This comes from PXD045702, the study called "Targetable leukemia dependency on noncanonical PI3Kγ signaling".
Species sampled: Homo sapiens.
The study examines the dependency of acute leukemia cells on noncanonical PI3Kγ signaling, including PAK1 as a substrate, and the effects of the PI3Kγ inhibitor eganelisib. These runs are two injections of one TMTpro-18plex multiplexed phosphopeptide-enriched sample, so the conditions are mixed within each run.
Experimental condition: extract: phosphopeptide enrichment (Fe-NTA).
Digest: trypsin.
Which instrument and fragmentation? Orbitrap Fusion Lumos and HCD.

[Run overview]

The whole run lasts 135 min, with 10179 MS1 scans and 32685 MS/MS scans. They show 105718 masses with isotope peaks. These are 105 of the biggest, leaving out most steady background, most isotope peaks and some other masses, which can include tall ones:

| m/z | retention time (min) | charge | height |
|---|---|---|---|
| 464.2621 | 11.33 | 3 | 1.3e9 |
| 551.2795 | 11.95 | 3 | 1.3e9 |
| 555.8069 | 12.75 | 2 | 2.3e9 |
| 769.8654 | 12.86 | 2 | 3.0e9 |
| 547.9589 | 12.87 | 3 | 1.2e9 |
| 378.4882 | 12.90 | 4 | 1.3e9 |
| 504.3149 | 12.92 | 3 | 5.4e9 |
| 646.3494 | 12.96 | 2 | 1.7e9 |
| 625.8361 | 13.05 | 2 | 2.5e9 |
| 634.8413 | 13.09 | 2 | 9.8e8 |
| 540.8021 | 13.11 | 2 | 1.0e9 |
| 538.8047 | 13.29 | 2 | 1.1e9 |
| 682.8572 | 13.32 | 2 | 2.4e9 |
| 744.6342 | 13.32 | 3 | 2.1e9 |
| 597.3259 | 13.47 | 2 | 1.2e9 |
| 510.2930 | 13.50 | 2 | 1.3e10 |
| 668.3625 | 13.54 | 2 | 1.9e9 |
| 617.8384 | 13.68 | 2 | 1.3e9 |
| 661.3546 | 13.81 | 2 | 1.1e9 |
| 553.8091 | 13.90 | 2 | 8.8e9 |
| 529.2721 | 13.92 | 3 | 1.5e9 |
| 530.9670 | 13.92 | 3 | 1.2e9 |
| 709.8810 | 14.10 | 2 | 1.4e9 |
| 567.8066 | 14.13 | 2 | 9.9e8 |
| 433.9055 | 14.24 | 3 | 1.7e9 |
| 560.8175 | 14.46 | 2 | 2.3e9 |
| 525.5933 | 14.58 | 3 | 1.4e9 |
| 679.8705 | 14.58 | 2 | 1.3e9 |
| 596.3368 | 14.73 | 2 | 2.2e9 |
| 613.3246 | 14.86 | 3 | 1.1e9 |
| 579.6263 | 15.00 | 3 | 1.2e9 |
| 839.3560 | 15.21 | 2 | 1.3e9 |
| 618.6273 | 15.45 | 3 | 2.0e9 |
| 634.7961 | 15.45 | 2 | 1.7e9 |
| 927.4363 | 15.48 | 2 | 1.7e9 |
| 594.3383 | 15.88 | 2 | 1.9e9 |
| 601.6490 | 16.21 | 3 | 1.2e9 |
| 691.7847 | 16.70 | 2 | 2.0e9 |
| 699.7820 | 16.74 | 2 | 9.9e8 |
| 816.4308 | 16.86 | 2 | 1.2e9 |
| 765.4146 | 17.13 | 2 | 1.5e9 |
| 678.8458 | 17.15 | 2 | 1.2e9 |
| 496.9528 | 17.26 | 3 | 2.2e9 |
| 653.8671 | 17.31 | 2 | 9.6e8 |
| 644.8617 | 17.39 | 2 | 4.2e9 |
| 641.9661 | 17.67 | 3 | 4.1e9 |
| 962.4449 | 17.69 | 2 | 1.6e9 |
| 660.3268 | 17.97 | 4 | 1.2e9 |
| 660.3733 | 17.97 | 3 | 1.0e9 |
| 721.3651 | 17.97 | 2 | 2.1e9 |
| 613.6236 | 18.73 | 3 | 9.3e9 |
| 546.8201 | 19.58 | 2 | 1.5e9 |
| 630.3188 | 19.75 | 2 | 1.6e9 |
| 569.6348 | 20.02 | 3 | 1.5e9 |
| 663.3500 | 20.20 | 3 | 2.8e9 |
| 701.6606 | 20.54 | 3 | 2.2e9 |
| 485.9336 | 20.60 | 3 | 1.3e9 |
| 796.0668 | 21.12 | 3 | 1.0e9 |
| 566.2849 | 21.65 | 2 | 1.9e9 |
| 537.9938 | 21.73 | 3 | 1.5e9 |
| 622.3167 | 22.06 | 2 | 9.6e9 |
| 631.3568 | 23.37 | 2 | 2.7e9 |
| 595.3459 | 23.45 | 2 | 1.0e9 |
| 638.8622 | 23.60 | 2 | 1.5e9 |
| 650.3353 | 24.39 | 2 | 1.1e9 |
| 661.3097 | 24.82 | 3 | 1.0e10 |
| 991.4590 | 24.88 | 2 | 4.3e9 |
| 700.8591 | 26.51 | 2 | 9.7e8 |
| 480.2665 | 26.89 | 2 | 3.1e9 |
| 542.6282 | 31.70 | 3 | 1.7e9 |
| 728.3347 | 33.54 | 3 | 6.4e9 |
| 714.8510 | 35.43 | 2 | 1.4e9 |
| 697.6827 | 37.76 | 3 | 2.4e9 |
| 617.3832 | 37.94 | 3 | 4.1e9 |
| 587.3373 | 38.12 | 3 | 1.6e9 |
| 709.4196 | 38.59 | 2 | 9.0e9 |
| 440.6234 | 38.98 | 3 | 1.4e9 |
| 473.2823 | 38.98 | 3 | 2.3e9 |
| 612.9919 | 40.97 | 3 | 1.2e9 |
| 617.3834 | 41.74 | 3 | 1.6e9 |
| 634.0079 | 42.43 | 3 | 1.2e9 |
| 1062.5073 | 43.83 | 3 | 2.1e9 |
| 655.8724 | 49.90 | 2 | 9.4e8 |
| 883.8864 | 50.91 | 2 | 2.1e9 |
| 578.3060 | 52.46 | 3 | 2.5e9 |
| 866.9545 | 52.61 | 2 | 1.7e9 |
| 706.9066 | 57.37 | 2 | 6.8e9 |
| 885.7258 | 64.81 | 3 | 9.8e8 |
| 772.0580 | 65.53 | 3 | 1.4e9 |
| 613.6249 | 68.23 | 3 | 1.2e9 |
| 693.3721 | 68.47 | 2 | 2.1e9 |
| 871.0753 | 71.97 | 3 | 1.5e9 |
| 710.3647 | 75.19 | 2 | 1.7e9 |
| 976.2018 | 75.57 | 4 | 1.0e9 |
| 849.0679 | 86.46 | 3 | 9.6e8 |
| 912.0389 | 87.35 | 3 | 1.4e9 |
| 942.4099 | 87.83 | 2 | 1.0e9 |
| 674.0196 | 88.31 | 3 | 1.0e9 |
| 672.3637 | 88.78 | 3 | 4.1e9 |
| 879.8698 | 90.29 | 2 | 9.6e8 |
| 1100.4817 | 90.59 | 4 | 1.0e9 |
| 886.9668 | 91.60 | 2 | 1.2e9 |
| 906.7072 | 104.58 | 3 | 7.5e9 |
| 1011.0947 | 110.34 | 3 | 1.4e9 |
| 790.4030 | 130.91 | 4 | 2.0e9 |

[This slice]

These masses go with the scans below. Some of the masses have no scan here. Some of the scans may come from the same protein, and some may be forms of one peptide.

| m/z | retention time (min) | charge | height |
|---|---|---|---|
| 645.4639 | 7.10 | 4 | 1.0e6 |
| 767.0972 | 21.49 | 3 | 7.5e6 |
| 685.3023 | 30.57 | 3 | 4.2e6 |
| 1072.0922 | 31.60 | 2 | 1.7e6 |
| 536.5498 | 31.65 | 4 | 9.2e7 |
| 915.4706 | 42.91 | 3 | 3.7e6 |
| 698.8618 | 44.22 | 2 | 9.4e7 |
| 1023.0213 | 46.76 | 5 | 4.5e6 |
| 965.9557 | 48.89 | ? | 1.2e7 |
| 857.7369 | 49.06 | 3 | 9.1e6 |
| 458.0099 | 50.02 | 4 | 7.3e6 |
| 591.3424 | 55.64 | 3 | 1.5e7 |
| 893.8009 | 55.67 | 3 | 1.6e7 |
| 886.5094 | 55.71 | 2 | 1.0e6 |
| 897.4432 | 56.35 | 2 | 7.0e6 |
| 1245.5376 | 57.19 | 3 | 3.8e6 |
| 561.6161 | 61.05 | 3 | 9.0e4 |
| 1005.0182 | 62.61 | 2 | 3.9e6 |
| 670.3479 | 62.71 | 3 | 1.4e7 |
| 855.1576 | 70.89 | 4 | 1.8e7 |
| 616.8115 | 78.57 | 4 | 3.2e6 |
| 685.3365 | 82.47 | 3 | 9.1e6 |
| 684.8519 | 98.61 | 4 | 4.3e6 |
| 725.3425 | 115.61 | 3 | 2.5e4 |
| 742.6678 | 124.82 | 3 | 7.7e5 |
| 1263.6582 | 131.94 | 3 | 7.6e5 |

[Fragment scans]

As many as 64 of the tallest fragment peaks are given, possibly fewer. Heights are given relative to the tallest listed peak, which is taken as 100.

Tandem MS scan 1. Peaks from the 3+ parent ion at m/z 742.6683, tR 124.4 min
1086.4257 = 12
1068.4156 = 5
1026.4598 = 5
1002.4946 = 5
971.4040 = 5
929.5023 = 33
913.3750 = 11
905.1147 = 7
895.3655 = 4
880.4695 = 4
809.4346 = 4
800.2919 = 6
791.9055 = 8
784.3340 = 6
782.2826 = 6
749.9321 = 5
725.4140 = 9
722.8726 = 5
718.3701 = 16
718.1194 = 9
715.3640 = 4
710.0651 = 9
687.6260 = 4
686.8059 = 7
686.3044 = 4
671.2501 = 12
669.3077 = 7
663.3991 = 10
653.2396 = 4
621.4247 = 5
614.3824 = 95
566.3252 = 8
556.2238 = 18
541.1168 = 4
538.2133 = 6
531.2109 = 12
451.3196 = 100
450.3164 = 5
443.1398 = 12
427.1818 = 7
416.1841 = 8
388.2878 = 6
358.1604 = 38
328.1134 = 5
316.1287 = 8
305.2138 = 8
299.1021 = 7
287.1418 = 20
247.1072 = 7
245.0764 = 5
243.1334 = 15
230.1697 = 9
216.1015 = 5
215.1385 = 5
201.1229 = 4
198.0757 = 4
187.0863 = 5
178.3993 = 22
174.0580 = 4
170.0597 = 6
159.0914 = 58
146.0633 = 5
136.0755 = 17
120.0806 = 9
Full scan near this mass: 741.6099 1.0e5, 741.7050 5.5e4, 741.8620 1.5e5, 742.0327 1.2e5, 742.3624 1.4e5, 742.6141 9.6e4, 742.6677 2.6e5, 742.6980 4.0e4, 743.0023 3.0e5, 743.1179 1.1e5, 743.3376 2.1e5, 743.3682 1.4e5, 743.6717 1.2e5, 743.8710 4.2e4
Leading candidate: [Acetyl]-MLEDIS[Phospho]EEDIWEYK[TMTpro]
Est. probability: 0.99
Also possible: none close
Peaks accounted for: 136.0755 (imm. Y), 146.0633 (a1), 159.0914 (imm. W), 174.0580 (b1), 215.1385 (internal LE-CO), 243.1334 (internal LE), 245.0764 (internal ED), 287.1418 (b2), 305.2138 (tag ion), 316.1287 (internal WE), 358.1604 (internal LED), 416.1841 (b3), 451.3196 (y1), 531.2109 (b4), 541.1168 (internal S[Phospho]EED), 614.3824 (y2), 725.4140 (y3-H2O), 929.5023 (y4), 971.4040 (b8-H3PO4), 1086.4257 (b9-H3PO4)

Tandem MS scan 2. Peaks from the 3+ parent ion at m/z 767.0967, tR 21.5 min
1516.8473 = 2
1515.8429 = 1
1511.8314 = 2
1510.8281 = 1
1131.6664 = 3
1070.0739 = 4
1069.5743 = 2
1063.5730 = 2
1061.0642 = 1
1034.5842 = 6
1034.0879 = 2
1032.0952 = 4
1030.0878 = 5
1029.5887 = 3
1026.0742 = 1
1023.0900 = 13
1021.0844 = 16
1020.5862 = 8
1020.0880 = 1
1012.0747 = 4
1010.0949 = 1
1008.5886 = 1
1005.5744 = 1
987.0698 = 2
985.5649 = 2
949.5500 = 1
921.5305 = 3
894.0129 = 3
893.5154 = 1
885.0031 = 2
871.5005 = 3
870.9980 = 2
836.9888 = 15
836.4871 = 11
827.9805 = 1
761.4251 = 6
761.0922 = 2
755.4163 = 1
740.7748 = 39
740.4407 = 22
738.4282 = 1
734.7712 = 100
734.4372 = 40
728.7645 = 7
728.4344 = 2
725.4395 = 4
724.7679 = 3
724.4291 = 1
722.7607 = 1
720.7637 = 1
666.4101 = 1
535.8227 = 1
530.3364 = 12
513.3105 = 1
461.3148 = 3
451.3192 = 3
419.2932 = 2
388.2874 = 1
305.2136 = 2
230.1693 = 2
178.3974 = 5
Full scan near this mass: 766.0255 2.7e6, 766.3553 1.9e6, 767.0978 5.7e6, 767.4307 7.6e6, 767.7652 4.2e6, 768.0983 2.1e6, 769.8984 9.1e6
Leading candidate: [TMTpro]-RS[Phospho]PVSTRPLPSASQK[TMTpro]
Est. probability: 0.99
Also possible: none close
Peaks accounted for: 305.2136 (tag ion), 451.3192 (y1), 461.3148 (b1), 530.3364 (b2-H3PO4), 535.8227 (b7-H3PO4++), 666.4101 (y3), 734.4372 (precursor-H3PO4+++), 734.7712 (precursor-H3PO4+++ isotope), 738.4282 (y11++), 761.0922 (precursor-H2O+++), 761.4251 (precursor-NH3+++), 827.9805 (y13-NH3++), 836.4871 (y13++), 836.9888 (y13++ isotope), 870.9980 (y14-H3PO4++), 871.5005 (y14-H3PO4++ isotope), 921.5305 (y6), 1131.6664 (y8)

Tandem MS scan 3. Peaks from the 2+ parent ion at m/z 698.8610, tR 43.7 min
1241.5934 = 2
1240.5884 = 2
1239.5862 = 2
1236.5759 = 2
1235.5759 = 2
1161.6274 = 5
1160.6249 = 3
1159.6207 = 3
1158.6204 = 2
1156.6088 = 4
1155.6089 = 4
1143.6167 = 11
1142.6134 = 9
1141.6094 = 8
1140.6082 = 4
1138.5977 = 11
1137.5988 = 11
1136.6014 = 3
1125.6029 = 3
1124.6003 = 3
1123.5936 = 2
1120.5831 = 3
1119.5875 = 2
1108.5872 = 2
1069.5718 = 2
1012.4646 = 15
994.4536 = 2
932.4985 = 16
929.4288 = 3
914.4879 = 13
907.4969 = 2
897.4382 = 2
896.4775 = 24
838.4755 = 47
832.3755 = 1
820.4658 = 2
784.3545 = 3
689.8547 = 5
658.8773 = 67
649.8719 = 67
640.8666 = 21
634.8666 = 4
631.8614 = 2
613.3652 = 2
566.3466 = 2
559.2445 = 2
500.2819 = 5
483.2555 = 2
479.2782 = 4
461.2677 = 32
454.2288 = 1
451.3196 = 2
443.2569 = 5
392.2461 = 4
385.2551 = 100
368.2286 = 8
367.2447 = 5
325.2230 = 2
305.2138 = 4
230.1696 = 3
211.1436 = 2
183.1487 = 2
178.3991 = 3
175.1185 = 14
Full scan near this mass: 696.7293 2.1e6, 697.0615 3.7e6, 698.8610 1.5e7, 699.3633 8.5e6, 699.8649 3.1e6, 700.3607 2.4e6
Leading candidate: [TMTpro]-SS[Phospho]PQLDPLR
Est. probability: 0.99
Also possible: none close
Peaks accounted for: 175.1185 (y1), 183.1487 (internal PL-CO), 211.1436 (internal PL), 305.2138 (tag ion), 367.2447 (y3-H2O), 368.2286 (y3-NH3), 385.2551 (y3), 392.2461 (b1), 454.2288 (internal PQLD), 461.2677 (b2-H3PO4), 483.2555 (y4-NH3), 500.2819 (y4), 559.2445 (b2), 613.3652 (y5), 649.8719 (precursor-H3PO4++), 689.8547 (precursor-H2O++), 784.3545 (b4), 820.4658 (y7-H2O), 838.4755 (y7), 897.4382 (b5), 907.4969 (y8-H3PO4), 914.4879 (b6-H3PO4), 994.4536 (b6-H2O), 1012.4646 (b6)

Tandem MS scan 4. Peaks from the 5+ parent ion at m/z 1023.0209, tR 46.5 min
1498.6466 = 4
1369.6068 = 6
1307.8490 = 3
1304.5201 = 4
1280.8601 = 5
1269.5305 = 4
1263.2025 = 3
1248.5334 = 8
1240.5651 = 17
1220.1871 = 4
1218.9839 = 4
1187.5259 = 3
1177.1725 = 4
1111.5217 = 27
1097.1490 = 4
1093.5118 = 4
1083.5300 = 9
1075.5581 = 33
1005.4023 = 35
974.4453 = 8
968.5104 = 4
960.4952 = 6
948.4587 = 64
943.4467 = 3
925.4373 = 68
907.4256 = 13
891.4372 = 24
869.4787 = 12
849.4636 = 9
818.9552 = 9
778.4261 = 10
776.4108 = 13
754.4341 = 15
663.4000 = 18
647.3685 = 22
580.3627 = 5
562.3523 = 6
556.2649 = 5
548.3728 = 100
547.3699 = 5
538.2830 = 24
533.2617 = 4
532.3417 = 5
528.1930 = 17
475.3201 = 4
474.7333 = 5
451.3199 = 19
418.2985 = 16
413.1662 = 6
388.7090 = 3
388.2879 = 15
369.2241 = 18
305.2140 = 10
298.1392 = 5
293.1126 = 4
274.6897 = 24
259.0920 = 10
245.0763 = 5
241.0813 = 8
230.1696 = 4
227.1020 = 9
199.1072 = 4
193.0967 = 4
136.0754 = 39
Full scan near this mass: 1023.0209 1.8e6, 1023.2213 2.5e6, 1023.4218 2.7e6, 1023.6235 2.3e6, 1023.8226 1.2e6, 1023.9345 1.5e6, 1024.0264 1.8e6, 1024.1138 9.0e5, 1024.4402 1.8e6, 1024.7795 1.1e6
Leading candidate: unknown

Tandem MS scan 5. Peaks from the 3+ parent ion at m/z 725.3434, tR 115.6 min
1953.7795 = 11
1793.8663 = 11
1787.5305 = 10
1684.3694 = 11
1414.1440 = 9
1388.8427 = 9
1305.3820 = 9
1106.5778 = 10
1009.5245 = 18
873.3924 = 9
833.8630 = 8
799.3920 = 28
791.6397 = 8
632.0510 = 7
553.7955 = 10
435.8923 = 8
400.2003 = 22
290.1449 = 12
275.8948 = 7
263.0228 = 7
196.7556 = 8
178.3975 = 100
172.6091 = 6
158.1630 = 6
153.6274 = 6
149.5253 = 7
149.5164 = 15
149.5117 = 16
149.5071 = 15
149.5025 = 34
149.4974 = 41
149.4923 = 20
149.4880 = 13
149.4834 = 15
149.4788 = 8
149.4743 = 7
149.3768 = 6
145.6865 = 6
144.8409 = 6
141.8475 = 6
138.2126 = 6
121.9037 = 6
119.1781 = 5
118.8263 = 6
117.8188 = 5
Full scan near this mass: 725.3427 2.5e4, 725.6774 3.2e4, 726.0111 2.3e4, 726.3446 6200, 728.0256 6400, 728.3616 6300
Leading candidate: not identified

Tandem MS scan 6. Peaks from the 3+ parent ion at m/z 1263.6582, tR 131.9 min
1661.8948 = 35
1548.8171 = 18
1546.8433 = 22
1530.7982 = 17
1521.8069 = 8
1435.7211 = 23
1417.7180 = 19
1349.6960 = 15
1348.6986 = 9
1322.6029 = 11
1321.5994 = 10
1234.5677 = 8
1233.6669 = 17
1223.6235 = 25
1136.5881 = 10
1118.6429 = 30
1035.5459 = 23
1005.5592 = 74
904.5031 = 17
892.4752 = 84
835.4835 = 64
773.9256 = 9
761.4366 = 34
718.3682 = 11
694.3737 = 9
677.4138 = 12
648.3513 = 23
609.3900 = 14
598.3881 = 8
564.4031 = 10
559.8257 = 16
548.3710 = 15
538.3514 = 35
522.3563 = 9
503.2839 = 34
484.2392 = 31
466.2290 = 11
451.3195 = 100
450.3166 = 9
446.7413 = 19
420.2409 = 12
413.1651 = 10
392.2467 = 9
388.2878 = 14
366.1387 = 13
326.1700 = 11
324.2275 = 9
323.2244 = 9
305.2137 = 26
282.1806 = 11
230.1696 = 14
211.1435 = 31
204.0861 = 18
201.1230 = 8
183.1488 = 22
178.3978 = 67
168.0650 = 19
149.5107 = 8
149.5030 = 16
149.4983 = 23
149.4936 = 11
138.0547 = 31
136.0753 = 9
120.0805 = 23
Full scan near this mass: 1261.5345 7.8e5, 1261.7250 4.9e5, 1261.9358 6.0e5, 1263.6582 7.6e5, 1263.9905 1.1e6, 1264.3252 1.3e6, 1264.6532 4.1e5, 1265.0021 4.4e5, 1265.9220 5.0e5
Leading candidate: [TMTpro]-DLDLMLLDDSLLPLASDPLLSTMS[Phospho]PEASK[TMTpro]
Est. probability: 0.99
Also possible: none close
Peaks accounted for: 183.1488 (internal LP-CO), 201.1230 (internal SL), 211.1435 (internal LP), 282.1806 (internal PLA), 305.2137 (tag ion), 324.2275 (internal LLP), 326.1700 (internal DPL), 392.2467 (a1), 420.2409 (b1), 451.3195 (y1), 484.2392 (internal PLASD), 538.3514 (y2), 609.3900 (y3), 648.3513 (b3), 761.4366 (b4), 773.9256 (y12-H3PO4++), 835.4835 (y5), 892.4752 (b5), 904.5031 (y6-H3PO4), 1005.5592 (b6), 1035.5459 (y7-H3PO4), 1118.6429 (b7), 1136.5881 (y8-H3PO4), 1223.6235 (y9-H3PO4), 1233.6669 (b8), 1234.5677 (y8), 1321.5994 (y9), 1322.6029 (y9 isotope), 1348.6986 (b9), 1417.7180 (b10-H2O), 1435.7211 (b10), 1530.7982 (b11-H2O), 1546.8433 (y12-H3PO4), 1548.8171 (b11), 1661.8948 (b12)

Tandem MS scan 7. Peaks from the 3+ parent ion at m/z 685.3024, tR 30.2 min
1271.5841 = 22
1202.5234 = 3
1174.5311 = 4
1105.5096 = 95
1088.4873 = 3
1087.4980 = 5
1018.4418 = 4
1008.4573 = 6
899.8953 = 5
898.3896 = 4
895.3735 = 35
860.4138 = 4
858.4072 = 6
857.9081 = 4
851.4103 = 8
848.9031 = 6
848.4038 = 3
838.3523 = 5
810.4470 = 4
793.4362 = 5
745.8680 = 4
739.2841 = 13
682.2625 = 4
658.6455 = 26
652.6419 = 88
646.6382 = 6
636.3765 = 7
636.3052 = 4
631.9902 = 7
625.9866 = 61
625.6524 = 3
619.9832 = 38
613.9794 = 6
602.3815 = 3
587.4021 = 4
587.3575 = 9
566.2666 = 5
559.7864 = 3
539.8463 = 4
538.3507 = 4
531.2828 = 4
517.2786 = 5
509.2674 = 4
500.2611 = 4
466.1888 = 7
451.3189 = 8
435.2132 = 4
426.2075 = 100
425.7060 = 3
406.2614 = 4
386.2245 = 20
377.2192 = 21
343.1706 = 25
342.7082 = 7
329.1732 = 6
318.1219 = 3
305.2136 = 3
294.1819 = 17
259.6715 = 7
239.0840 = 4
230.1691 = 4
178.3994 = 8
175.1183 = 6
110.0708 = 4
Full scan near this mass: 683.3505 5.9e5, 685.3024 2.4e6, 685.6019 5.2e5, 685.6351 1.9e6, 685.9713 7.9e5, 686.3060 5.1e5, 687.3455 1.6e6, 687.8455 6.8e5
Leading candidate: [TMTpro]-GRS[Phospho]PS[Phospho]PIGVGSEMC[Carbamidomethyl]R
Est. probability: 0.99
Also possible: none close
Peaks accounted for: 175.1183 (y1), 259.6715 (b2++), 294.1819 (b3-H3PO4++), 305.2136 (tag ion), 318.1219 (y2-NH3), 342.7082 (b4-H3PO4++), 343.1706 (b3++), 426.2075 (b5-H3PO4++), 466.1888 (y3), 559.7864 (b8-H3PO4++), 587.3575 (b3-H3PO4), 652.6419 (precursor-H3PO4+++), 682.2625 (y5), 739.2841 (y6), 745.8680 (b12-H3PO4++), 838.3523 (y7), 851.4103 (b5-H3PO4), 895.3735 (y8), 1008.4573 (y9), 1087.4980 (y10-H2O), 1088.4873 (y10-NH3), 1105.5096 (y10), 1174.5311 (y11-H3PO4), 1271.5841 (y12-H3PO4)

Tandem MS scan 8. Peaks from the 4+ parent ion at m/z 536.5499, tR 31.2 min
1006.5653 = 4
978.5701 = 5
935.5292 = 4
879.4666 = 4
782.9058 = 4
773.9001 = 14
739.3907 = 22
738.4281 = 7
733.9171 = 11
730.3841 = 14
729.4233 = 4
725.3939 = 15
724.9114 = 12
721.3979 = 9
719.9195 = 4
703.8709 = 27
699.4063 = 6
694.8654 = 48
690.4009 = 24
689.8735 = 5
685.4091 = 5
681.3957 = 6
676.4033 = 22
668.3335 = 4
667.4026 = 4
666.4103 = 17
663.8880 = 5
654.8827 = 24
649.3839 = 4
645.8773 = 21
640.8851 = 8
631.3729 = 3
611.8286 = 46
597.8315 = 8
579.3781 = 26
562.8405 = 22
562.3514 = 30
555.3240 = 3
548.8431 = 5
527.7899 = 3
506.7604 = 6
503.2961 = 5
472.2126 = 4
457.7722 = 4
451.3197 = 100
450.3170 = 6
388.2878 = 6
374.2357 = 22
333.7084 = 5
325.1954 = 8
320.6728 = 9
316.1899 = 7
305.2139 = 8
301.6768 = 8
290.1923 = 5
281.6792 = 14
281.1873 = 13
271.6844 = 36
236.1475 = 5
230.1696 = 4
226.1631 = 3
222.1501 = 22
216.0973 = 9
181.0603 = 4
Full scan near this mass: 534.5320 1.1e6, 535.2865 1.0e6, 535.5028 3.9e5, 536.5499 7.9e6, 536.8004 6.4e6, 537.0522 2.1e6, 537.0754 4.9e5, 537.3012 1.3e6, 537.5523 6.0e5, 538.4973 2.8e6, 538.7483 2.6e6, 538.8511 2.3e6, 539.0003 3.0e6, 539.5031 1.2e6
Relative to scan 2, this peptide measures about 156.10 Da lighter. The peaks in common include scan 2's y1, y3 and y11++.
Leading candidate: [TMTpro]-S[Phospho]PVSTRPLPSASQK[TMTpro]
Est. probability: 0.99
Also possible: none close
Peaks accounted for: 216.0973 (internal SQ), 226.1631 (y1++), 281.6792 (y2-NH3++), 290.1923 (y2++), 305.2139 (tag ion), 325.1954 (y3-NH3++), 333.7084 (y3++), 451.3197 (y1), 457.7722 (b6-H3PO4++), 472.2126 (b1), 506.7604 (b6++), 562.3514 (y2-NH3), 562.8405 (b8-H3PO4++), 579.3781 (y2), 611.8286 (b8++), 649.3839 (y3-NH3), 654.8827 (b10-H3PO4++), 666.4103 (y3), 668.3335 (b3), 690.4009 (b11-H3PO4++), 694.8654 (b10-H2O++), 703.8709 (b10++), 729.4233 (y11-H2O++), 730.3841 (b11-H2O++), 733.9171 (b12-H3PO4++), 738.4281 (y11++), 739.3907 (b11++), 773.9001 (b12-H2O++), 782.9058 (b12++)

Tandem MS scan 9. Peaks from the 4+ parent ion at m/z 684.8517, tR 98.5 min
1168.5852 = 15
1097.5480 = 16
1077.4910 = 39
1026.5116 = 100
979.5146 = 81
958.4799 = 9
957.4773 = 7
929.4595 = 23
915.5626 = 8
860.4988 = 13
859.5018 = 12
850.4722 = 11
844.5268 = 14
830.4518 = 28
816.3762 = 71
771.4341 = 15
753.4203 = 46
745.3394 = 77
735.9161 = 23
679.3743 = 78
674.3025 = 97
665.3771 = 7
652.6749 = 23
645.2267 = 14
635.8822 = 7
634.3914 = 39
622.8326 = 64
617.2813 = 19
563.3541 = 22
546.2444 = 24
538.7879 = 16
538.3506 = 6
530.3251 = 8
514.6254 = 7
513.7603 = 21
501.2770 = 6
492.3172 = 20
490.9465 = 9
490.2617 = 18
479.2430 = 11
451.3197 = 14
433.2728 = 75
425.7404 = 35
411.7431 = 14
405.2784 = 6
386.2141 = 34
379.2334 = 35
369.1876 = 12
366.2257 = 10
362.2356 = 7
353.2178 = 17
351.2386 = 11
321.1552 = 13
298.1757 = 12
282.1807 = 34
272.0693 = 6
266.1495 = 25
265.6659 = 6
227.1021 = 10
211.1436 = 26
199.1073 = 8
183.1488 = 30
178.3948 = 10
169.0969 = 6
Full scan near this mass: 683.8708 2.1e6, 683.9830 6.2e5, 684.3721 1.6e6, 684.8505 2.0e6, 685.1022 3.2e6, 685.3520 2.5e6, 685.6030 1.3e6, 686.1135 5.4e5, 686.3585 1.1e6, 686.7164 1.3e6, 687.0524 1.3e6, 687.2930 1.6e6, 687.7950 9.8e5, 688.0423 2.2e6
Leading candidate: [TMTpro]-GAPPGS[Phospho]PEPPALLAAPLAAGAC[Carbamidomethyl]PGGR
Est. probability: 0.99
Also possible: none close
Peaks accounted for: 169.0969 (internal AP), 183.1488 (internal PL-CO), 199.1073 (internal PE-CO), 211.1436 (internal PL), 227.1021 (internal PE), 266.1495 (internal APP), 282.1807 (internal PAL), 353.2178 (internal LAAP), 362.2356 (b1), 369.1876 (y4-NH3), 379.2334 (internal PPAL), 386.2141 (y4), 405.2784 (a2), 433.2728 (b2), 492.3172 (internal PPALL), 513.7603 (y11++), 530.3251 (b3), 546.2444 (y5), 563.3541 (internal PPALLA), 617.2813 (y6), 645.2267 (internal PPGS[Phospho]PE), 674.3025 (y7), 745.3394 (y8), 753.4203 (b6-H3PO4), 816.3762 (y9), 830.4518 (y18++), 850.4722 (b7-H3PO4), 929.4595 (y10), 979.5146 (b8-H3PO4), 1026.5116 (y11), 1077.4910 (b8), 1097.5480 (y12), 1168.5852 (y13)

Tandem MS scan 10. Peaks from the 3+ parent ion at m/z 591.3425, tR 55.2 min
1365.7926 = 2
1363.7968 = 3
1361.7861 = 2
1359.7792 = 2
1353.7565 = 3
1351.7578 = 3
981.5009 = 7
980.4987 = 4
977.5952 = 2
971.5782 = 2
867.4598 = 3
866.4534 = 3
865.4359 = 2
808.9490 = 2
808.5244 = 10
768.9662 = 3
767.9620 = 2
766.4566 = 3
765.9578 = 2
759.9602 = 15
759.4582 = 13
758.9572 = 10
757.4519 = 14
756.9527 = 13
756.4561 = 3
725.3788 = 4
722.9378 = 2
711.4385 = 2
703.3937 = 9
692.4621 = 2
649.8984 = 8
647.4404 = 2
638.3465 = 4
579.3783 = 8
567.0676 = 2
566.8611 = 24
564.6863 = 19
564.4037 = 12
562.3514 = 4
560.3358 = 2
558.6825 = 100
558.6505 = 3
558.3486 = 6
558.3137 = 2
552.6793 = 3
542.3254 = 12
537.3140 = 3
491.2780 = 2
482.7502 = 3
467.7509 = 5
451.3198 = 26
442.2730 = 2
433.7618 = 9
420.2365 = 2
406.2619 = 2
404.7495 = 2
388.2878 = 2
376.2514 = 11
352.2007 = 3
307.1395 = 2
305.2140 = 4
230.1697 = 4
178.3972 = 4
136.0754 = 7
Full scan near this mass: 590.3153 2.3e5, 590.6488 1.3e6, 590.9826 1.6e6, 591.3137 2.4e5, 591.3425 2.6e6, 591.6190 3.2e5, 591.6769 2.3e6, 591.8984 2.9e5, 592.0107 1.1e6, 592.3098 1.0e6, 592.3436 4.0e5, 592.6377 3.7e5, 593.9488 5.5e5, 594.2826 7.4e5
Leading candidate: [TMTpro]-APS[Phospho]PARPFLK[TMTpro]
Est. probability: 0.98
Also possible: none close
Peaks accounted for: 305.2140 (tag ion), 376.2514 (b1), 433.7618 (b6-H3PO4++), 451.3198 (y1), 482.7502 (b6++), 542.3254 (b3-H3PO4), 558.3486 (y7-NH3++), 558.6825 (precursor-H3PO4+++), 564.4037 (y2), 566.8611 (y7++), 649.8984 (y9-H3PO4++), 808.5244 (y4)

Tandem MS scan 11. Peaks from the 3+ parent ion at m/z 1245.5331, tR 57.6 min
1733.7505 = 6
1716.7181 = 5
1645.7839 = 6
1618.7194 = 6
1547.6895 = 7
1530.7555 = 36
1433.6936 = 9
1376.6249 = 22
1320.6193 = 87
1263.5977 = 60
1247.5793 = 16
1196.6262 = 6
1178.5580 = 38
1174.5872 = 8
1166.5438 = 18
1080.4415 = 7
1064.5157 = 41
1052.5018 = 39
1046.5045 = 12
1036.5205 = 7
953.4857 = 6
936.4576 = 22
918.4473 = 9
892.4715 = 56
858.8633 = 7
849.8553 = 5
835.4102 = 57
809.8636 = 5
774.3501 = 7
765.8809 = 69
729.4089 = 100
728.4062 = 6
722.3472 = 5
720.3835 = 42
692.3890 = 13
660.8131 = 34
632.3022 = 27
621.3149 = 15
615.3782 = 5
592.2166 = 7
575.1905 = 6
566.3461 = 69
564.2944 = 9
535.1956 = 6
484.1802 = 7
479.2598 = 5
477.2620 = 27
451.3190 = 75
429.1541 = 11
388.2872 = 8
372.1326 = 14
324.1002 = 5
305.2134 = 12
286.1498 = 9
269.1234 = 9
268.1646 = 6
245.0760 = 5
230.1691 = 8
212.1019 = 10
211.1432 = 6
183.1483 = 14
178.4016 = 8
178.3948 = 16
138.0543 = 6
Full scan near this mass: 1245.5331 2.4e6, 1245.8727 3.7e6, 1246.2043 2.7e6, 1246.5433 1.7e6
Leading candidate: [TMTpro]-GDSGVDTQNS[Phospho]EGNADEEDPLGPNC[Carbamidomethyl]YYDK[TMTpro]
Est. probability: 0.99
Also possible: none close
Peaks accounted for: 183.1483 (internal PL-CO), 211.1432 (internal PL), 212.1019 (internal PN), 245.0760 (internal DE), 268.1646 (internal PLG), 269.1234 (internal GPN), 305.2134 (tag ion), 324.1002 (internal C[Carbamidomethyl]Y), 372.1326 (internal PNC[Carbamidomethyl]), 429.1541 (internal GPNC[Carbamidomethyl]), 451.3190 (y1), 477.2620 (b2), 479.2598 (internal PLGPN), 535.1956 (internal PNC[Carbamidomethyl]Y), 564.2944 (b3), 566.3461 (y2), 621.3149 (b4), 632.3022 (y7++), 660.8131 (y8++), 692.3890 (a5), 720.3835 (b5), 729.4089 (y3), 765.8809 (y10++), 835.4102 (b6), 892.4715 (y4), 918.4473 (b7-H2O), 936.4576 (b7), 1036.5205 (a8), 1046.5045 (b8-H2O), 1052.5018 (y5), 1064.5157 (b8), 1166.5438 (y6), 1178.5580 (b9), 1247.5793 (b10-H3PO4), 1263.5977 (y7), 1320.6193 (y8), 1376.6249 (b11-H3PO4), 1433.6936 (y9), 1530.7555 (y10), 1547.6895 (b13-H3PO4), 1618.7194 (b14-H3PO4), 1645.7839 (y11), 1733.7505 (b15-H3PO4)

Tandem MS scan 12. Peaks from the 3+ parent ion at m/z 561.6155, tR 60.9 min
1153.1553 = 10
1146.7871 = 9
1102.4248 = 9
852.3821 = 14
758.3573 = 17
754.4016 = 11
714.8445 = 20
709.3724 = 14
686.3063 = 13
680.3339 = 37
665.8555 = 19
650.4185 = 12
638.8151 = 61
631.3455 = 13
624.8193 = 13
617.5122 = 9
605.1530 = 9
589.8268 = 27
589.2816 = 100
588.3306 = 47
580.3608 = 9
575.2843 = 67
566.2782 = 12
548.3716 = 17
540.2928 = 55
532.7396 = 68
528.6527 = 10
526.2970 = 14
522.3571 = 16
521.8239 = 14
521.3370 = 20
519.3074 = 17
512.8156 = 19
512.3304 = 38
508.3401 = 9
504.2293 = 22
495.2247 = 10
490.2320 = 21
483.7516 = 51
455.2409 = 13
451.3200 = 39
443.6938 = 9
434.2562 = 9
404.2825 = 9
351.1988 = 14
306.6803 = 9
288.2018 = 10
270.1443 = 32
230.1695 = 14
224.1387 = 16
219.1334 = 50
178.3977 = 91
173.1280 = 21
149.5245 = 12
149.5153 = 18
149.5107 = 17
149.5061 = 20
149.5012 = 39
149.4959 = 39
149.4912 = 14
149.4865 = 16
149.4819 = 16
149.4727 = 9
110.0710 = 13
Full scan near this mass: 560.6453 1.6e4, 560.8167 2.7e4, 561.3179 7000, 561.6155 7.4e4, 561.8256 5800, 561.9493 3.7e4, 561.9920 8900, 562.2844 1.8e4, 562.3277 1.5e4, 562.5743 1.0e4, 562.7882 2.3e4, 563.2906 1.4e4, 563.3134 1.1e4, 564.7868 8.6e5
Leading candidate: [TMTpro]-VDS[Phospho]PSHGLVTSSL
Est. probability: 0.99
Also possible: none close
Peaks accounted for: 110.0710 (imm. H), 219.1334 (y2), 404.2825 (b1), 455.2409 (b6-H3PO4++), 483.7516 (b7-H3PO4++), 495.2247 (b6-H2O++), 504.2293 (b6++), 519.3074 (b2), 532.7396 (b7++), 540.2928 (b8-H3PO4++), 588.3306 (b3-H3PO4), 589.2816 (b8++), 589.8268 (b9-H3PO4++), 638.8151 (b9++), 680.3339 (b10-H2O++), 686.3063 (b3), 852.3821 (b5-H2O)

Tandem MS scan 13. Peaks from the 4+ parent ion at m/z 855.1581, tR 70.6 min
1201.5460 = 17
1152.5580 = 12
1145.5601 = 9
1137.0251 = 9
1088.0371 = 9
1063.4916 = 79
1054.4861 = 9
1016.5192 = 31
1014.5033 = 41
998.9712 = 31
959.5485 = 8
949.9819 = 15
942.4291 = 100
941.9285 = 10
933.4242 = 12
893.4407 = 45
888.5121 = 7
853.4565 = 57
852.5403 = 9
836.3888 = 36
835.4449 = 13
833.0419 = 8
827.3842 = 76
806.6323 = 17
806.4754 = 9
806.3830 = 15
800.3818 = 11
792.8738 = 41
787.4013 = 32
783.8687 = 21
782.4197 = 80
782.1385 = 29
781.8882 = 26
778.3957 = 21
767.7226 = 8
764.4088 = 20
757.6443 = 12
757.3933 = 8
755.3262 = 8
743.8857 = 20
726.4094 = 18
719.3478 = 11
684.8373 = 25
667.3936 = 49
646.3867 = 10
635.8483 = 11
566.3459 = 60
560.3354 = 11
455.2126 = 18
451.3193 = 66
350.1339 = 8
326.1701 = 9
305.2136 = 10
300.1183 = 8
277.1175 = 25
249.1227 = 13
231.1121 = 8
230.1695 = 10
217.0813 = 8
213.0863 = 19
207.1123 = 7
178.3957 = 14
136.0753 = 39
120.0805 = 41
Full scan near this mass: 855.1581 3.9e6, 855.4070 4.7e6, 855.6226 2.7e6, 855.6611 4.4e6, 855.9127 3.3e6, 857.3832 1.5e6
Leading candidate: [TMTpro]-K[TMTpro]DS[Phospho]EGYSESPDLEFEYADTDK[TMTpro]
Est. probability: 0.98
Also possible: none close
Peaks accounted for: 120.0805 (imm. F), 136.0753 (imm. Y), 213.0863 (internal PD), 217.0813 (internal SE), 249.1227 (internal EF-CO), 277.1175 (internal EF), 300.1183 (internal SPD), 305.2136 (tag ion), 326.1701 (internal PDL), 350.1339 (internal EGY), 451.3193 (y1), 455.2126 (internal PDLE), 566.3459 (y2), 635.8483 (b6-H3PO4++), 667.3936 (y3), 684.8373 (b6++), 719.3478 (b7-H2O++), 743.8857 (b8-H3PO4++), 764.4088 (y4-H2O), 782.4197 (y4), 783.8687 (b8-H2O++), 787.4013 (b9-H3PO4++), 792.8738 (b8++), 827.3842 (b9-H2O++), 835.4449 (y5-H2O), 836.3888 (b9++), 852.5403 (b2), 853.4565 (y5), 893.4407 (b11-H3PO4++), 933.4242 (b11-H2O++), 942.4291 (b11++), 949.9819 (b12-H3PO4++), 998.9712 (b12++), 1014.5033 (b13-H3PO4++), 1016.5192 (y6), 1054.4861 (b13-H2O++), 1063.4916 (b13++), 1088.0371 (b14-H3PO4++), 1137.0251 (b14++), 1145.5601 (y7), 1152.5580 (b15-H3PO4++), 1201.5460 (b15++)

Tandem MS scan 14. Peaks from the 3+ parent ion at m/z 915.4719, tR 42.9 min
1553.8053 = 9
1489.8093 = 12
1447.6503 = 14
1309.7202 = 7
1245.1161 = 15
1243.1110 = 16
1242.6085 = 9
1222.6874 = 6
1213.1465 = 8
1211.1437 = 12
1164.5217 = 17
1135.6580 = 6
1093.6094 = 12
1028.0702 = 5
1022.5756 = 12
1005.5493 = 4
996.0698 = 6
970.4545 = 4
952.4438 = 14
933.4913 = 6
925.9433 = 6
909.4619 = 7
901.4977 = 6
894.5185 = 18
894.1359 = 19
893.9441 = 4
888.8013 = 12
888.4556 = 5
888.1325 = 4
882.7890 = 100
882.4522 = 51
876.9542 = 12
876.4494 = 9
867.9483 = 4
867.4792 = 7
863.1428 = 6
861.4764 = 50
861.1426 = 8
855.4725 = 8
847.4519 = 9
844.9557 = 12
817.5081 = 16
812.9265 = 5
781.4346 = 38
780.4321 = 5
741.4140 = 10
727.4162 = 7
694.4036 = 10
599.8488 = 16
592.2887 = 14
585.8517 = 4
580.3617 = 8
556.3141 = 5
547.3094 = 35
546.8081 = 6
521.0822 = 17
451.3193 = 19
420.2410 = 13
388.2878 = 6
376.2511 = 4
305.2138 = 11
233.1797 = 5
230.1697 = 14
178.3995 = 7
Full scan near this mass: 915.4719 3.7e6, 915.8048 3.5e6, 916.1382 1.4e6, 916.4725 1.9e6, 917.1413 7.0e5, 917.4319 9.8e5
Leading candidate: [TMTpro]-DGDK[TMTpro]S[Phospho]PM[Oxidation]SSLQISNEK[TMTpro]
Est. probability: 0.99
Also possible: none close
Peaks accounted for: 305.2138 (tag ion), 420.2410 (b1), 451.3193 (y1), 547.3094 (b5-H3PO4++), 580.3617 (y2), 592.2887 (b3), 694.4036 (y3), 781.4346 (y4), 812.9265 (b10-H3PO4++), 876.9542 (b11-H3PO4++), 894.1359 (precursor-CH4SO+++), 894.5185 (y5), 909.4619 (precursor-H2O+++), 925.9433 (b11++), 933.4913 (b12-H3PO4++), 1005.5493 (y6-NH3), 1022.5756 (y6), 1028.0702 (y13-H3PO4++), 1093.6094 (b5-H3PO4), 1135.6580 (y7), 1222.6874 (y8), 1309.7202 (y9), 1489.8093 (y11-CH4SO), 1553.8053 (y11)

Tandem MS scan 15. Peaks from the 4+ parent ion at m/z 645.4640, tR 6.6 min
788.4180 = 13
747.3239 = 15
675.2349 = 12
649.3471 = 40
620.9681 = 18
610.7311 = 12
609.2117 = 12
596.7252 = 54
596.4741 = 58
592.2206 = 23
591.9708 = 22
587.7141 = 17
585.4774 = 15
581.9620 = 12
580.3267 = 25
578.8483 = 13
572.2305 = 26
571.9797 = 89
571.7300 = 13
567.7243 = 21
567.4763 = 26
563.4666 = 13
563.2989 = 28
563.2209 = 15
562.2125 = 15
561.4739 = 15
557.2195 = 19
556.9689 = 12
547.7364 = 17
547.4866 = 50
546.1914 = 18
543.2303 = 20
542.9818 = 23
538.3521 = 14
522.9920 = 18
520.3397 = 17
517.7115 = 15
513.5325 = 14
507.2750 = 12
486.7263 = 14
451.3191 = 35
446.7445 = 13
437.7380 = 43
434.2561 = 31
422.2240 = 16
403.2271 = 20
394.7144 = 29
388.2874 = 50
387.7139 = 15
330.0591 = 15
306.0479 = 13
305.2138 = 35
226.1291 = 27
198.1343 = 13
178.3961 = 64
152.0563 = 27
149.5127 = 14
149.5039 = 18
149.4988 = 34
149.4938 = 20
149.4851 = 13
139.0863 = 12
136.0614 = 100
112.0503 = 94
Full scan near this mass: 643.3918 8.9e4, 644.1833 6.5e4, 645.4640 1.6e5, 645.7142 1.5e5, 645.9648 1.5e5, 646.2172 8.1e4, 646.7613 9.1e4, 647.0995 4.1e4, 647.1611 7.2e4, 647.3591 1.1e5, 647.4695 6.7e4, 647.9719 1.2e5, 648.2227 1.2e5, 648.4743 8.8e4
Leading candidate: no confident match

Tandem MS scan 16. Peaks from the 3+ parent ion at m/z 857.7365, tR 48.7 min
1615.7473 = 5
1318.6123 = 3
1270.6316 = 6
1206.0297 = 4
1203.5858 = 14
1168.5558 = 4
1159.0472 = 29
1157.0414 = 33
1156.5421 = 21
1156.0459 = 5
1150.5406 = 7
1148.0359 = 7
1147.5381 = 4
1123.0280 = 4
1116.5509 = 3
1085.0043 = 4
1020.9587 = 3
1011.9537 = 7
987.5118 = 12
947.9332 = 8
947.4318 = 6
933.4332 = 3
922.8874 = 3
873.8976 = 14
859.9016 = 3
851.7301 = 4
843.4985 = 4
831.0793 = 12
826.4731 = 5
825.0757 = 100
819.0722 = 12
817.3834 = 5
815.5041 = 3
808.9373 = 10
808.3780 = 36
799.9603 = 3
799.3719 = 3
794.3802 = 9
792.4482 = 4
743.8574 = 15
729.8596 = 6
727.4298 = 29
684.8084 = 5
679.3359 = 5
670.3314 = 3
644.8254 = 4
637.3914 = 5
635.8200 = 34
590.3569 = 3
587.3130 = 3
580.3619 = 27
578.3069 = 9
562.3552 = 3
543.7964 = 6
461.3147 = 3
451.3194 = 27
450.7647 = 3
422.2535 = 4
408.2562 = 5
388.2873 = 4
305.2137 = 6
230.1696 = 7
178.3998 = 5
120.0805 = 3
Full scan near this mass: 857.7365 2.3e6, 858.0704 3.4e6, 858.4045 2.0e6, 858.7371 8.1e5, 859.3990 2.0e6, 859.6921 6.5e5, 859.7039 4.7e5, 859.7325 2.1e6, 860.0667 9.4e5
Leading candidate: [TMTpro]-REGPVGGES[Phospho]DSEEMFEK[TMTpro]
Est. probability: 0.99
Also possible: none close
Peaks accounted for: 120.0805 (imm. F), 305.2137 (tag ion), 422.2535 (b5++), 450.7647 (b6++), 451.3194 (y1), 461.3147 (b1), 543.7964 (b8++), 562.3552 (y2-H2O), 578.3069 (b9-H3PO4++), 580.3619 (y2), 590.3569 (b2), 635.8200 (b10-H3PO4++), 679.3359 (b11-H3PO4++), 684.8084 (b10++), 727.4298 (y3), 743.8574 (b12-H3PO4++), 808.3780 (b13-H3PO4++), 815.5041 (a5), 825.0757 (precursor-H3PO4+++), 826.4731 (b5-NH3), 843.4985 (b5), 851.7301 (precursor-H2O+++), 873.8976 (b14-H3PO4++), 922.8874 (b14++), 947.4318 (b15-H3PO4++), 947.9332 (b15-H3PO4++ isotope), 987.5118 (y5), 1011.9537 (b16-H3PO4++), 1116.5509 (y6), 1203.5858 (y7), 1270.6316 (b10-H3PO4), 1318.6123 (y8), 1615.7473 (b13-H3PO4)

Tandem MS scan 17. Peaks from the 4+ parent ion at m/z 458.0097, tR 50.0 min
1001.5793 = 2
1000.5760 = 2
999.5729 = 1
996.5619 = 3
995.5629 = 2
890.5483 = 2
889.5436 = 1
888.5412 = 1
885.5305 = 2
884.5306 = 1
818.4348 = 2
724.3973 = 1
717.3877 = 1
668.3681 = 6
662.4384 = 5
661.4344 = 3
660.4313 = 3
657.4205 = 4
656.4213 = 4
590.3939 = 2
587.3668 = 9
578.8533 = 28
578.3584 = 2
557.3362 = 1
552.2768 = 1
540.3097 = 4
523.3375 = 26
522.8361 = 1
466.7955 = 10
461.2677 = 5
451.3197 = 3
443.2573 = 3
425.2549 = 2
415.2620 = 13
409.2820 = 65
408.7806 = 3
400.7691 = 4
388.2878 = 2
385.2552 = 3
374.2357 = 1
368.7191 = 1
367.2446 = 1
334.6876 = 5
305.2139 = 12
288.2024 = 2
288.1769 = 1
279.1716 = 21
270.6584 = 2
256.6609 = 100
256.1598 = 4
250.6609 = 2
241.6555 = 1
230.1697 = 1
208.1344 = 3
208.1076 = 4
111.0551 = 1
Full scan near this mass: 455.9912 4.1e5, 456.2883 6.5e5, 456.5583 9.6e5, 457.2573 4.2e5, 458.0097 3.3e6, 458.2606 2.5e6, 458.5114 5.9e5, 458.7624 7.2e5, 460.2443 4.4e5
Leading candidate: [TMTpro]-SS[Phospho]PQLDPLRK[TMTpro]
Est. probability: 0.60
Also possible: [TMTpro]-S[Phospho]SPQLDPLRK[TMTpro] (prob. 0.35)
Too few site-determining ions to place the modification firmly.
Peaks accounted for (best match): 305.2139 (tag ion), 367.2446 (internal PLR), 400.7691 (y4-NH3++), 409.2820 (y4++), 451.3197 (y1), 461.2677 (b2-H3PO4), 466.7955 (y5++), 523.3375 (y6++), 578.3584 (y7-H2O++), 578.8533 (y7-NH3++), 587.3668 (y7++), 590.3939 (y2-NH3)

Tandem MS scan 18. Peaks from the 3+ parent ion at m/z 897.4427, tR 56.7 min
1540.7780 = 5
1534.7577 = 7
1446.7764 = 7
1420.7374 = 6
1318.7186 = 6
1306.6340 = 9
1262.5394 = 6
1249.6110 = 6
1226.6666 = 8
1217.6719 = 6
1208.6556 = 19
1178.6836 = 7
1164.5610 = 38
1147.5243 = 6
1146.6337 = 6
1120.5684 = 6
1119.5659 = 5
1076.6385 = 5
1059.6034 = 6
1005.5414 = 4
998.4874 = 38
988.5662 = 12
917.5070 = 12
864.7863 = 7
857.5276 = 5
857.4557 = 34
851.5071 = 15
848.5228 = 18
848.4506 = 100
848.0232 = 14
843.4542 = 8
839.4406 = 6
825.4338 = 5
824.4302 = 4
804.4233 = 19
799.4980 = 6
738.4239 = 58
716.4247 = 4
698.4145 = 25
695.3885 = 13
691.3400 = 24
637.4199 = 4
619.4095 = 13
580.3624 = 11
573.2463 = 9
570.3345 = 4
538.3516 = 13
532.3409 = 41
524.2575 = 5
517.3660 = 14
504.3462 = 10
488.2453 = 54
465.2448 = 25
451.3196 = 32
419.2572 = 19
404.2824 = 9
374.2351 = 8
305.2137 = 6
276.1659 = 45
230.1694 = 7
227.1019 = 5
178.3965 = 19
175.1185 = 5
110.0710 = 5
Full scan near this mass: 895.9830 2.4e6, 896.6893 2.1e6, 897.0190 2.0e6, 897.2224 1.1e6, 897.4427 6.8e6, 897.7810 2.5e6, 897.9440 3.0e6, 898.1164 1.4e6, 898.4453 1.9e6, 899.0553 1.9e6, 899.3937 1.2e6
Leading candidate: [TMTpro]-S[Phospho]PTM[Oxidation]EQAVQTASAHLPAPAAVGR
Est. probability: 0.85
Also possible: [TMTpro]-SPT[Phospho]M[Oxidation]EQAVQTASAHLPAPAAVGR (prob. 0.05)
Too few site-determining ions to place the modification firmly.
Peaks accounted for (best match): 110.0710 (imm. H), 175.1185 (y1), 305.2137 (tag ion), 570.3345 (y6), 738.4239 (y8), 851.5071 (y9), 864.7863 (precursor-H3PO4+++), 988.5662 (y10), 1059.6034 (y11), 1146.6337 (y12), 1217.6719 (y13), 1249.6110 (b22-H2O++), 1318.7186 (y14), 1446.7764 (y15)

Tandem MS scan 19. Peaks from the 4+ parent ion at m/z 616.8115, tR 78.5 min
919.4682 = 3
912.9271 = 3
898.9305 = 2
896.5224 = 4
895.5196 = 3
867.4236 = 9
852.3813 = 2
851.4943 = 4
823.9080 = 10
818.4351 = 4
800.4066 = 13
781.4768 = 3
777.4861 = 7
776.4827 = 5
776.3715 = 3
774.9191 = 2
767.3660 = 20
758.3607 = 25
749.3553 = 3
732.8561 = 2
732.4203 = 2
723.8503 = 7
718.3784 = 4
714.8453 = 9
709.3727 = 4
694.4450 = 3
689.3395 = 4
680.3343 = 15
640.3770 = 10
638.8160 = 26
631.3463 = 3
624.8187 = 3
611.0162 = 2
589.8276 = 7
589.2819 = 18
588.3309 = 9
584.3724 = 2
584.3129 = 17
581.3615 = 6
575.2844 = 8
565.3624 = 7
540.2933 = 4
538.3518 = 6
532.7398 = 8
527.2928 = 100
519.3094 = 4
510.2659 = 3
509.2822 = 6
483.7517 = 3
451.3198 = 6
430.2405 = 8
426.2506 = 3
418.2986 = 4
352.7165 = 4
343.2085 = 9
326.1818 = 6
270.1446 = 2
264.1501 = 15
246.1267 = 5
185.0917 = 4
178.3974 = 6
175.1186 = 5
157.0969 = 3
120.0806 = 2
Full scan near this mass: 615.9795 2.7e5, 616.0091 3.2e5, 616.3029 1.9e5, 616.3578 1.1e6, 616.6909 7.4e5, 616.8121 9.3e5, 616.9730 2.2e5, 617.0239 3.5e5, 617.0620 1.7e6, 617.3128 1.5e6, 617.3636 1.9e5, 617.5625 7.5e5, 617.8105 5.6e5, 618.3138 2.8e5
Relative to scan 12, the neutral mass is about 781.39 Da heavier. The peaks in common include that scan's b2, b7++, b8++ and b9++.
Leading candidate: [TMTpro]-VDS[Phospho]PSHGLVTSSLC[Carbamidomethyl]IPSPAR
Est. probability: 0.95
Also possible: none close
Peaks accounted for: 157.0969 (internal PS-CO), 175.1186 (y1), 185.0917 (internal PS), 264.1501 (y5++), 326.1818 (y3-NH3), 343.2085 (y3), 430.2405 (y4), 483.7517 (b7-H3PO4++), 509.2822 (y5-H2O), 510.2659 (y5-NH3), 519.3094 (b2), 527.2928 (y5), 532.7398 (b7++), 540.2933 (b8-H3PO4++), 588.3309 (b3-H3PO4), 589.2819 (b8++), 589.8276 (b9-H3PO4++), 638.8160 (b9++), 640.3770 (y6), 680.3343 (b10-H2O++), 689.3395 (b10++), 723.8503 (b11-H2O++), 732.8561 (b11++), 767.3660 (b12-H2O++), 776.3715 (b12++), 800.4066 (y7), 823.9080 (b13-H2O++), 852.3813 (b5-H2O), 912.9271 (b14++)

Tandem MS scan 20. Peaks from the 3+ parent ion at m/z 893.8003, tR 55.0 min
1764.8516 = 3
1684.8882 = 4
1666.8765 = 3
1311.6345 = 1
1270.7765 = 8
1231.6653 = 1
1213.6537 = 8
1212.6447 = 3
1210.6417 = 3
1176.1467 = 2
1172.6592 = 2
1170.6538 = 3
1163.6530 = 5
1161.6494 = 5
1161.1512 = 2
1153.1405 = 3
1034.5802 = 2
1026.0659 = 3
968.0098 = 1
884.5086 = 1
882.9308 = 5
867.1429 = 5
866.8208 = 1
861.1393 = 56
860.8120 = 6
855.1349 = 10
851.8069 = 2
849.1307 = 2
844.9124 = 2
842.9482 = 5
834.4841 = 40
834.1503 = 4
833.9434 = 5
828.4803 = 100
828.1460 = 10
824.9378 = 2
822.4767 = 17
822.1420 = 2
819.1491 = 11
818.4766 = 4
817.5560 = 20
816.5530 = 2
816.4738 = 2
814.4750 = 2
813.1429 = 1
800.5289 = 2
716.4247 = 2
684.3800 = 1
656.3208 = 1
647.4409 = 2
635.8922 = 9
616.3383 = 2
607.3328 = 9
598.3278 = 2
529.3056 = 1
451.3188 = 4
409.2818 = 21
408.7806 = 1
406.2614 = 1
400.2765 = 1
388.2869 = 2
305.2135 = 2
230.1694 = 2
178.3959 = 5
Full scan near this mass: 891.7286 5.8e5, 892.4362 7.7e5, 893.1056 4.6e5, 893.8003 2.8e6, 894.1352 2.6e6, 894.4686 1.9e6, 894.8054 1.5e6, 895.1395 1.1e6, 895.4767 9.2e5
Leading candidate: [TMTpro]-TQLS[Phospho]QGRSS[Phospho]PQLDPLRK[TMTpro]
Est. probability: 0.80
Also possible: [TMTpro]-TQLS[Phospho]QGRS[Phospho]SPQLDPLRK[TMTpro] (prob. 0.10)
Too few site-determining ions to place the modification firmly.
Peaks accounted for (best match): 305.2135 (tag ion), 406.2614 (b1), 409.2818 (y4++), 451.3188 (y1), 529.3056 (b7-H3PO4++), 635.8922 (y8++), 656.3208 (b9-H3PO4++), 716.4247 (b4-H3PO4), 800.5289 (y4-NH3), 817.5560 (y4), 861.1393 (precursor-H3PO4+++), 882.9308 (b13-H3PO4++), 884.5086 (y13-H3PO4++), 968.0098 (y14-H3PO4++), 1270.7765 (y8), 1311.6345 (b9-H3PO4), 1764.8516 (b13-H3PO4)

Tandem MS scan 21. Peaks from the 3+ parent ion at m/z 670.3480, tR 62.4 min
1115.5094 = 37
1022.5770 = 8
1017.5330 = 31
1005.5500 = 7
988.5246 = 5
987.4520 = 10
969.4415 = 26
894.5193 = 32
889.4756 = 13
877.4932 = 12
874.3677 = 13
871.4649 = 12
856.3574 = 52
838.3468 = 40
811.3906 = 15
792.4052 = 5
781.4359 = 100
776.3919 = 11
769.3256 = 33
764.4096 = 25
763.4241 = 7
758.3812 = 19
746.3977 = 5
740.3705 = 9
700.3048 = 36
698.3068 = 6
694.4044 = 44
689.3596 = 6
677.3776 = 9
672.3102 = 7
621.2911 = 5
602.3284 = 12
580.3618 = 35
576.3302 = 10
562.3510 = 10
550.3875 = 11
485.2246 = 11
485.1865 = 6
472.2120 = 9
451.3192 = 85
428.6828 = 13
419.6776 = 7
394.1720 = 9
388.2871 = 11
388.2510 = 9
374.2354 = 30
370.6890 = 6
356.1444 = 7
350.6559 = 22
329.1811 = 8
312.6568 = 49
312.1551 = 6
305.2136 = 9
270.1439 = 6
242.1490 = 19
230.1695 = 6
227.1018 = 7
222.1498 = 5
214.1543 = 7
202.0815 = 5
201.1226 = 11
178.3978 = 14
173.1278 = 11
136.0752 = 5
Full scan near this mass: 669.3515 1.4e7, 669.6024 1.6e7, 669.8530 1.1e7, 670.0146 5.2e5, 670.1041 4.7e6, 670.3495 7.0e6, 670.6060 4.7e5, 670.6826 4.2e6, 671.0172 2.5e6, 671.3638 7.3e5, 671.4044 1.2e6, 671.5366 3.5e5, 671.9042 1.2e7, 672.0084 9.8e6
Compared with scan 14, this peptide measures about 735.37 Da lighter. The peaks in common include scan 14's y1, y2, y3, y4, y5 and y6.
Leading candidate: [TMTpro]-S[Phospho]PMSSLQISNEK[TMTpro]
Est. probability: 0.99
Also possible: none close
Peaks accounted for: 173.1278 (internal SL-CO), 201.1226 (internal SL), 202.0815 (internal SN), 214.1543 (internal LQ-CO), 242.1490 (internal LQ), 305.2136 (tag ion), 329.1811 (internal SLQ), 451.3192 (y1), 472.2120 (b1), 562.3510 (y2-H2O), 580.3618 (y2), 602.3284 (b3-H3PO4), 672.3102 (a3), 677.3776 (y3-NH3), 689.3596 (b4-H3PO4), 694.4044 (y3), 700.3048 (b3), 763.4241 (y4-H2O), 764.4096 (y4-NH3), 769.3256 (b4-H2O), 776.3919 (b5-H3PO4), 781.4359 (y4), 856.3574 (b5-H2O), 874.3677 (b5), 877.4932 (y5-NH3), 889.4756 (b6-H3PO4), 894.5193 (y5), 969.4415 (b6-H2O), 987.4520 (b6), 1005.5500 (y6-NH3), 1017.5330 (b7-H3PO4), 1022.5770 (y6), 1115.5094 (b7)

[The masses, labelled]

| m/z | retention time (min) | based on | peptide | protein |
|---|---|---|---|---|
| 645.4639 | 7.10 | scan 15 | unlabelled | - |
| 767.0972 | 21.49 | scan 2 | [TMTpro]-RS[Phospho]PVSTRPLPSASQK[TMTpro] | LSM14A |
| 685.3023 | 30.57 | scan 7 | [TMTpro]-GRS[Phospho]PS[Phospho]PIGVGSEMC[Carbamidomethyl]R | MTCL1 |
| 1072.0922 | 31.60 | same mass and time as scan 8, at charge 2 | [TMTpro]-S[Phospho]PVSTRPLPSASQK[TMTpro] | LSM14A |
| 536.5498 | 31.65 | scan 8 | [TMTpro]-S[Phospho]PVSTRPLPSASQK[TMTpro] | LSM14A |
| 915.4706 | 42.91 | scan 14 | [TMTpro]-DGDK[TMTpro]S[Phospho]PM[Oxidation]SSLQISNEK[TMTpro] | DAXX |
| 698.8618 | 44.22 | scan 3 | [TMTpro]-SS[Phospho]PQLDPLR | LSM14A |
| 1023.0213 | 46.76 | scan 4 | unlabelled | - |
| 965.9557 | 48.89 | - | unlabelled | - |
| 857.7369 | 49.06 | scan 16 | [TMTpro]-REGPVGGES[Phospho]DSEEMFEK[TMTpro] | MTCL1 |
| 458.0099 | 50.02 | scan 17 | [TMTpro]-SS[Phospho]PQLDPLRK[TMTpro] (site uncertain) | LSM14A |
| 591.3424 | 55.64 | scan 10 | [TMTpro]-APS[Phospho]PARPFLK[TMTpro] | MTCL1 |
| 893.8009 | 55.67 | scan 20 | [TMTpro]-TQLS[Phospho]QGRSS[Phospho]PQLDPLRK[TMTpro] (site uncertain) | LSM14A |
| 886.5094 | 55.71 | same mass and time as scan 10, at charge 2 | [TMTpro]-APS[Phospho]PARPFLK[TMTpro] | MTCL1 |
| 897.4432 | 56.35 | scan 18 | [TMTpro]-S[Phospho]PTM[Oxidation]EQAVQTASAHLPAPAAVGR (site uncertain) | LSM14A |
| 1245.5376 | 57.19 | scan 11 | [TMTpro]-GDSGVDTQNS[Phospho]EGNADEEDPLGPNC[Carbamidomethyl]YYDK[TMTpro] | LSM14A |
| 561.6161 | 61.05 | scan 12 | [TMTpro]-VDS[Phospho]PSHGLVTSSL | DAXX |
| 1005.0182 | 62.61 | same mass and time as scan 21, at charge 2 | [TMTpro]-S[Phospho]PMSSLQISNEK[TMTpro] | DAXX |
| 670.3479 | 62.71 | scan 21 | [TMTpro]-S[Phospho]PMSSLQISNEK[TMTpro] | DAXX |
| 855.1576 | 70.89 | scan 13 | [TMTpro]-K[TMTpro]DS[Phospho]EGYSESPDLEFEYADTDK[TMTpro] | STRIP1 |
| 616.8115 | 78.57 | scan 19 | [TMTpro]-VDS[Phospho]PSHGLVTSSLC[Carbamidomethyl]IPSPAR | DAXX |
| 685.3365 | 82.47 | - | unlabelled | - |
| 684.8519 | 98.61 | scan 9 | [TMTpro]-GAPPGS[Phospho]PEPPALLAAPLAAGAC[Carbamidomethyl]PGGR | MTCL1 |
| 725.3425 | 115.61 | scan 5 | unlabelled | - |
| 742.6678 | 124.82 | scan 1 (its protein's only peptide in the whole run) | [Acetyl]-MLEDIS[Phospho]EEDIWEYK[TMTpro] | DCLRE1A (rests on one peptide) |
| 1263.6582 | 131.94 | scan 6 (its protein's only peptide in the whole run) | [TMTpro]-DLDLMLLDDSLLPLASDPLLSTMS[Phospho]PEASK[TMTpro] | TFEB (rests on one peptide) |

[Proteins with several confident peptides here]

- Scans 2, 3, 8, 11, 17, 18 and 20: 7 peptides of Protein LSM14 homolog A (LSM14A, Q8ND56). These scans cover residues 175-229 and 338-365 of its 463 residues.
- Scans 7, 9, 10 and 16: 4 peptides of Microtubule cross-linking factor 1 (MTCL1, Q9Y4B5). These scans cover residues 41-50, 258-283, 768-784 and 1810-1824 of its 1905 residues.
- Scans 12, 14, 19 and 21: 4 peptides of Death domain-associated protein 6 (DAXX, Q9UER7). These scans cover residues 491-506 and 686-705 of its 740 residues.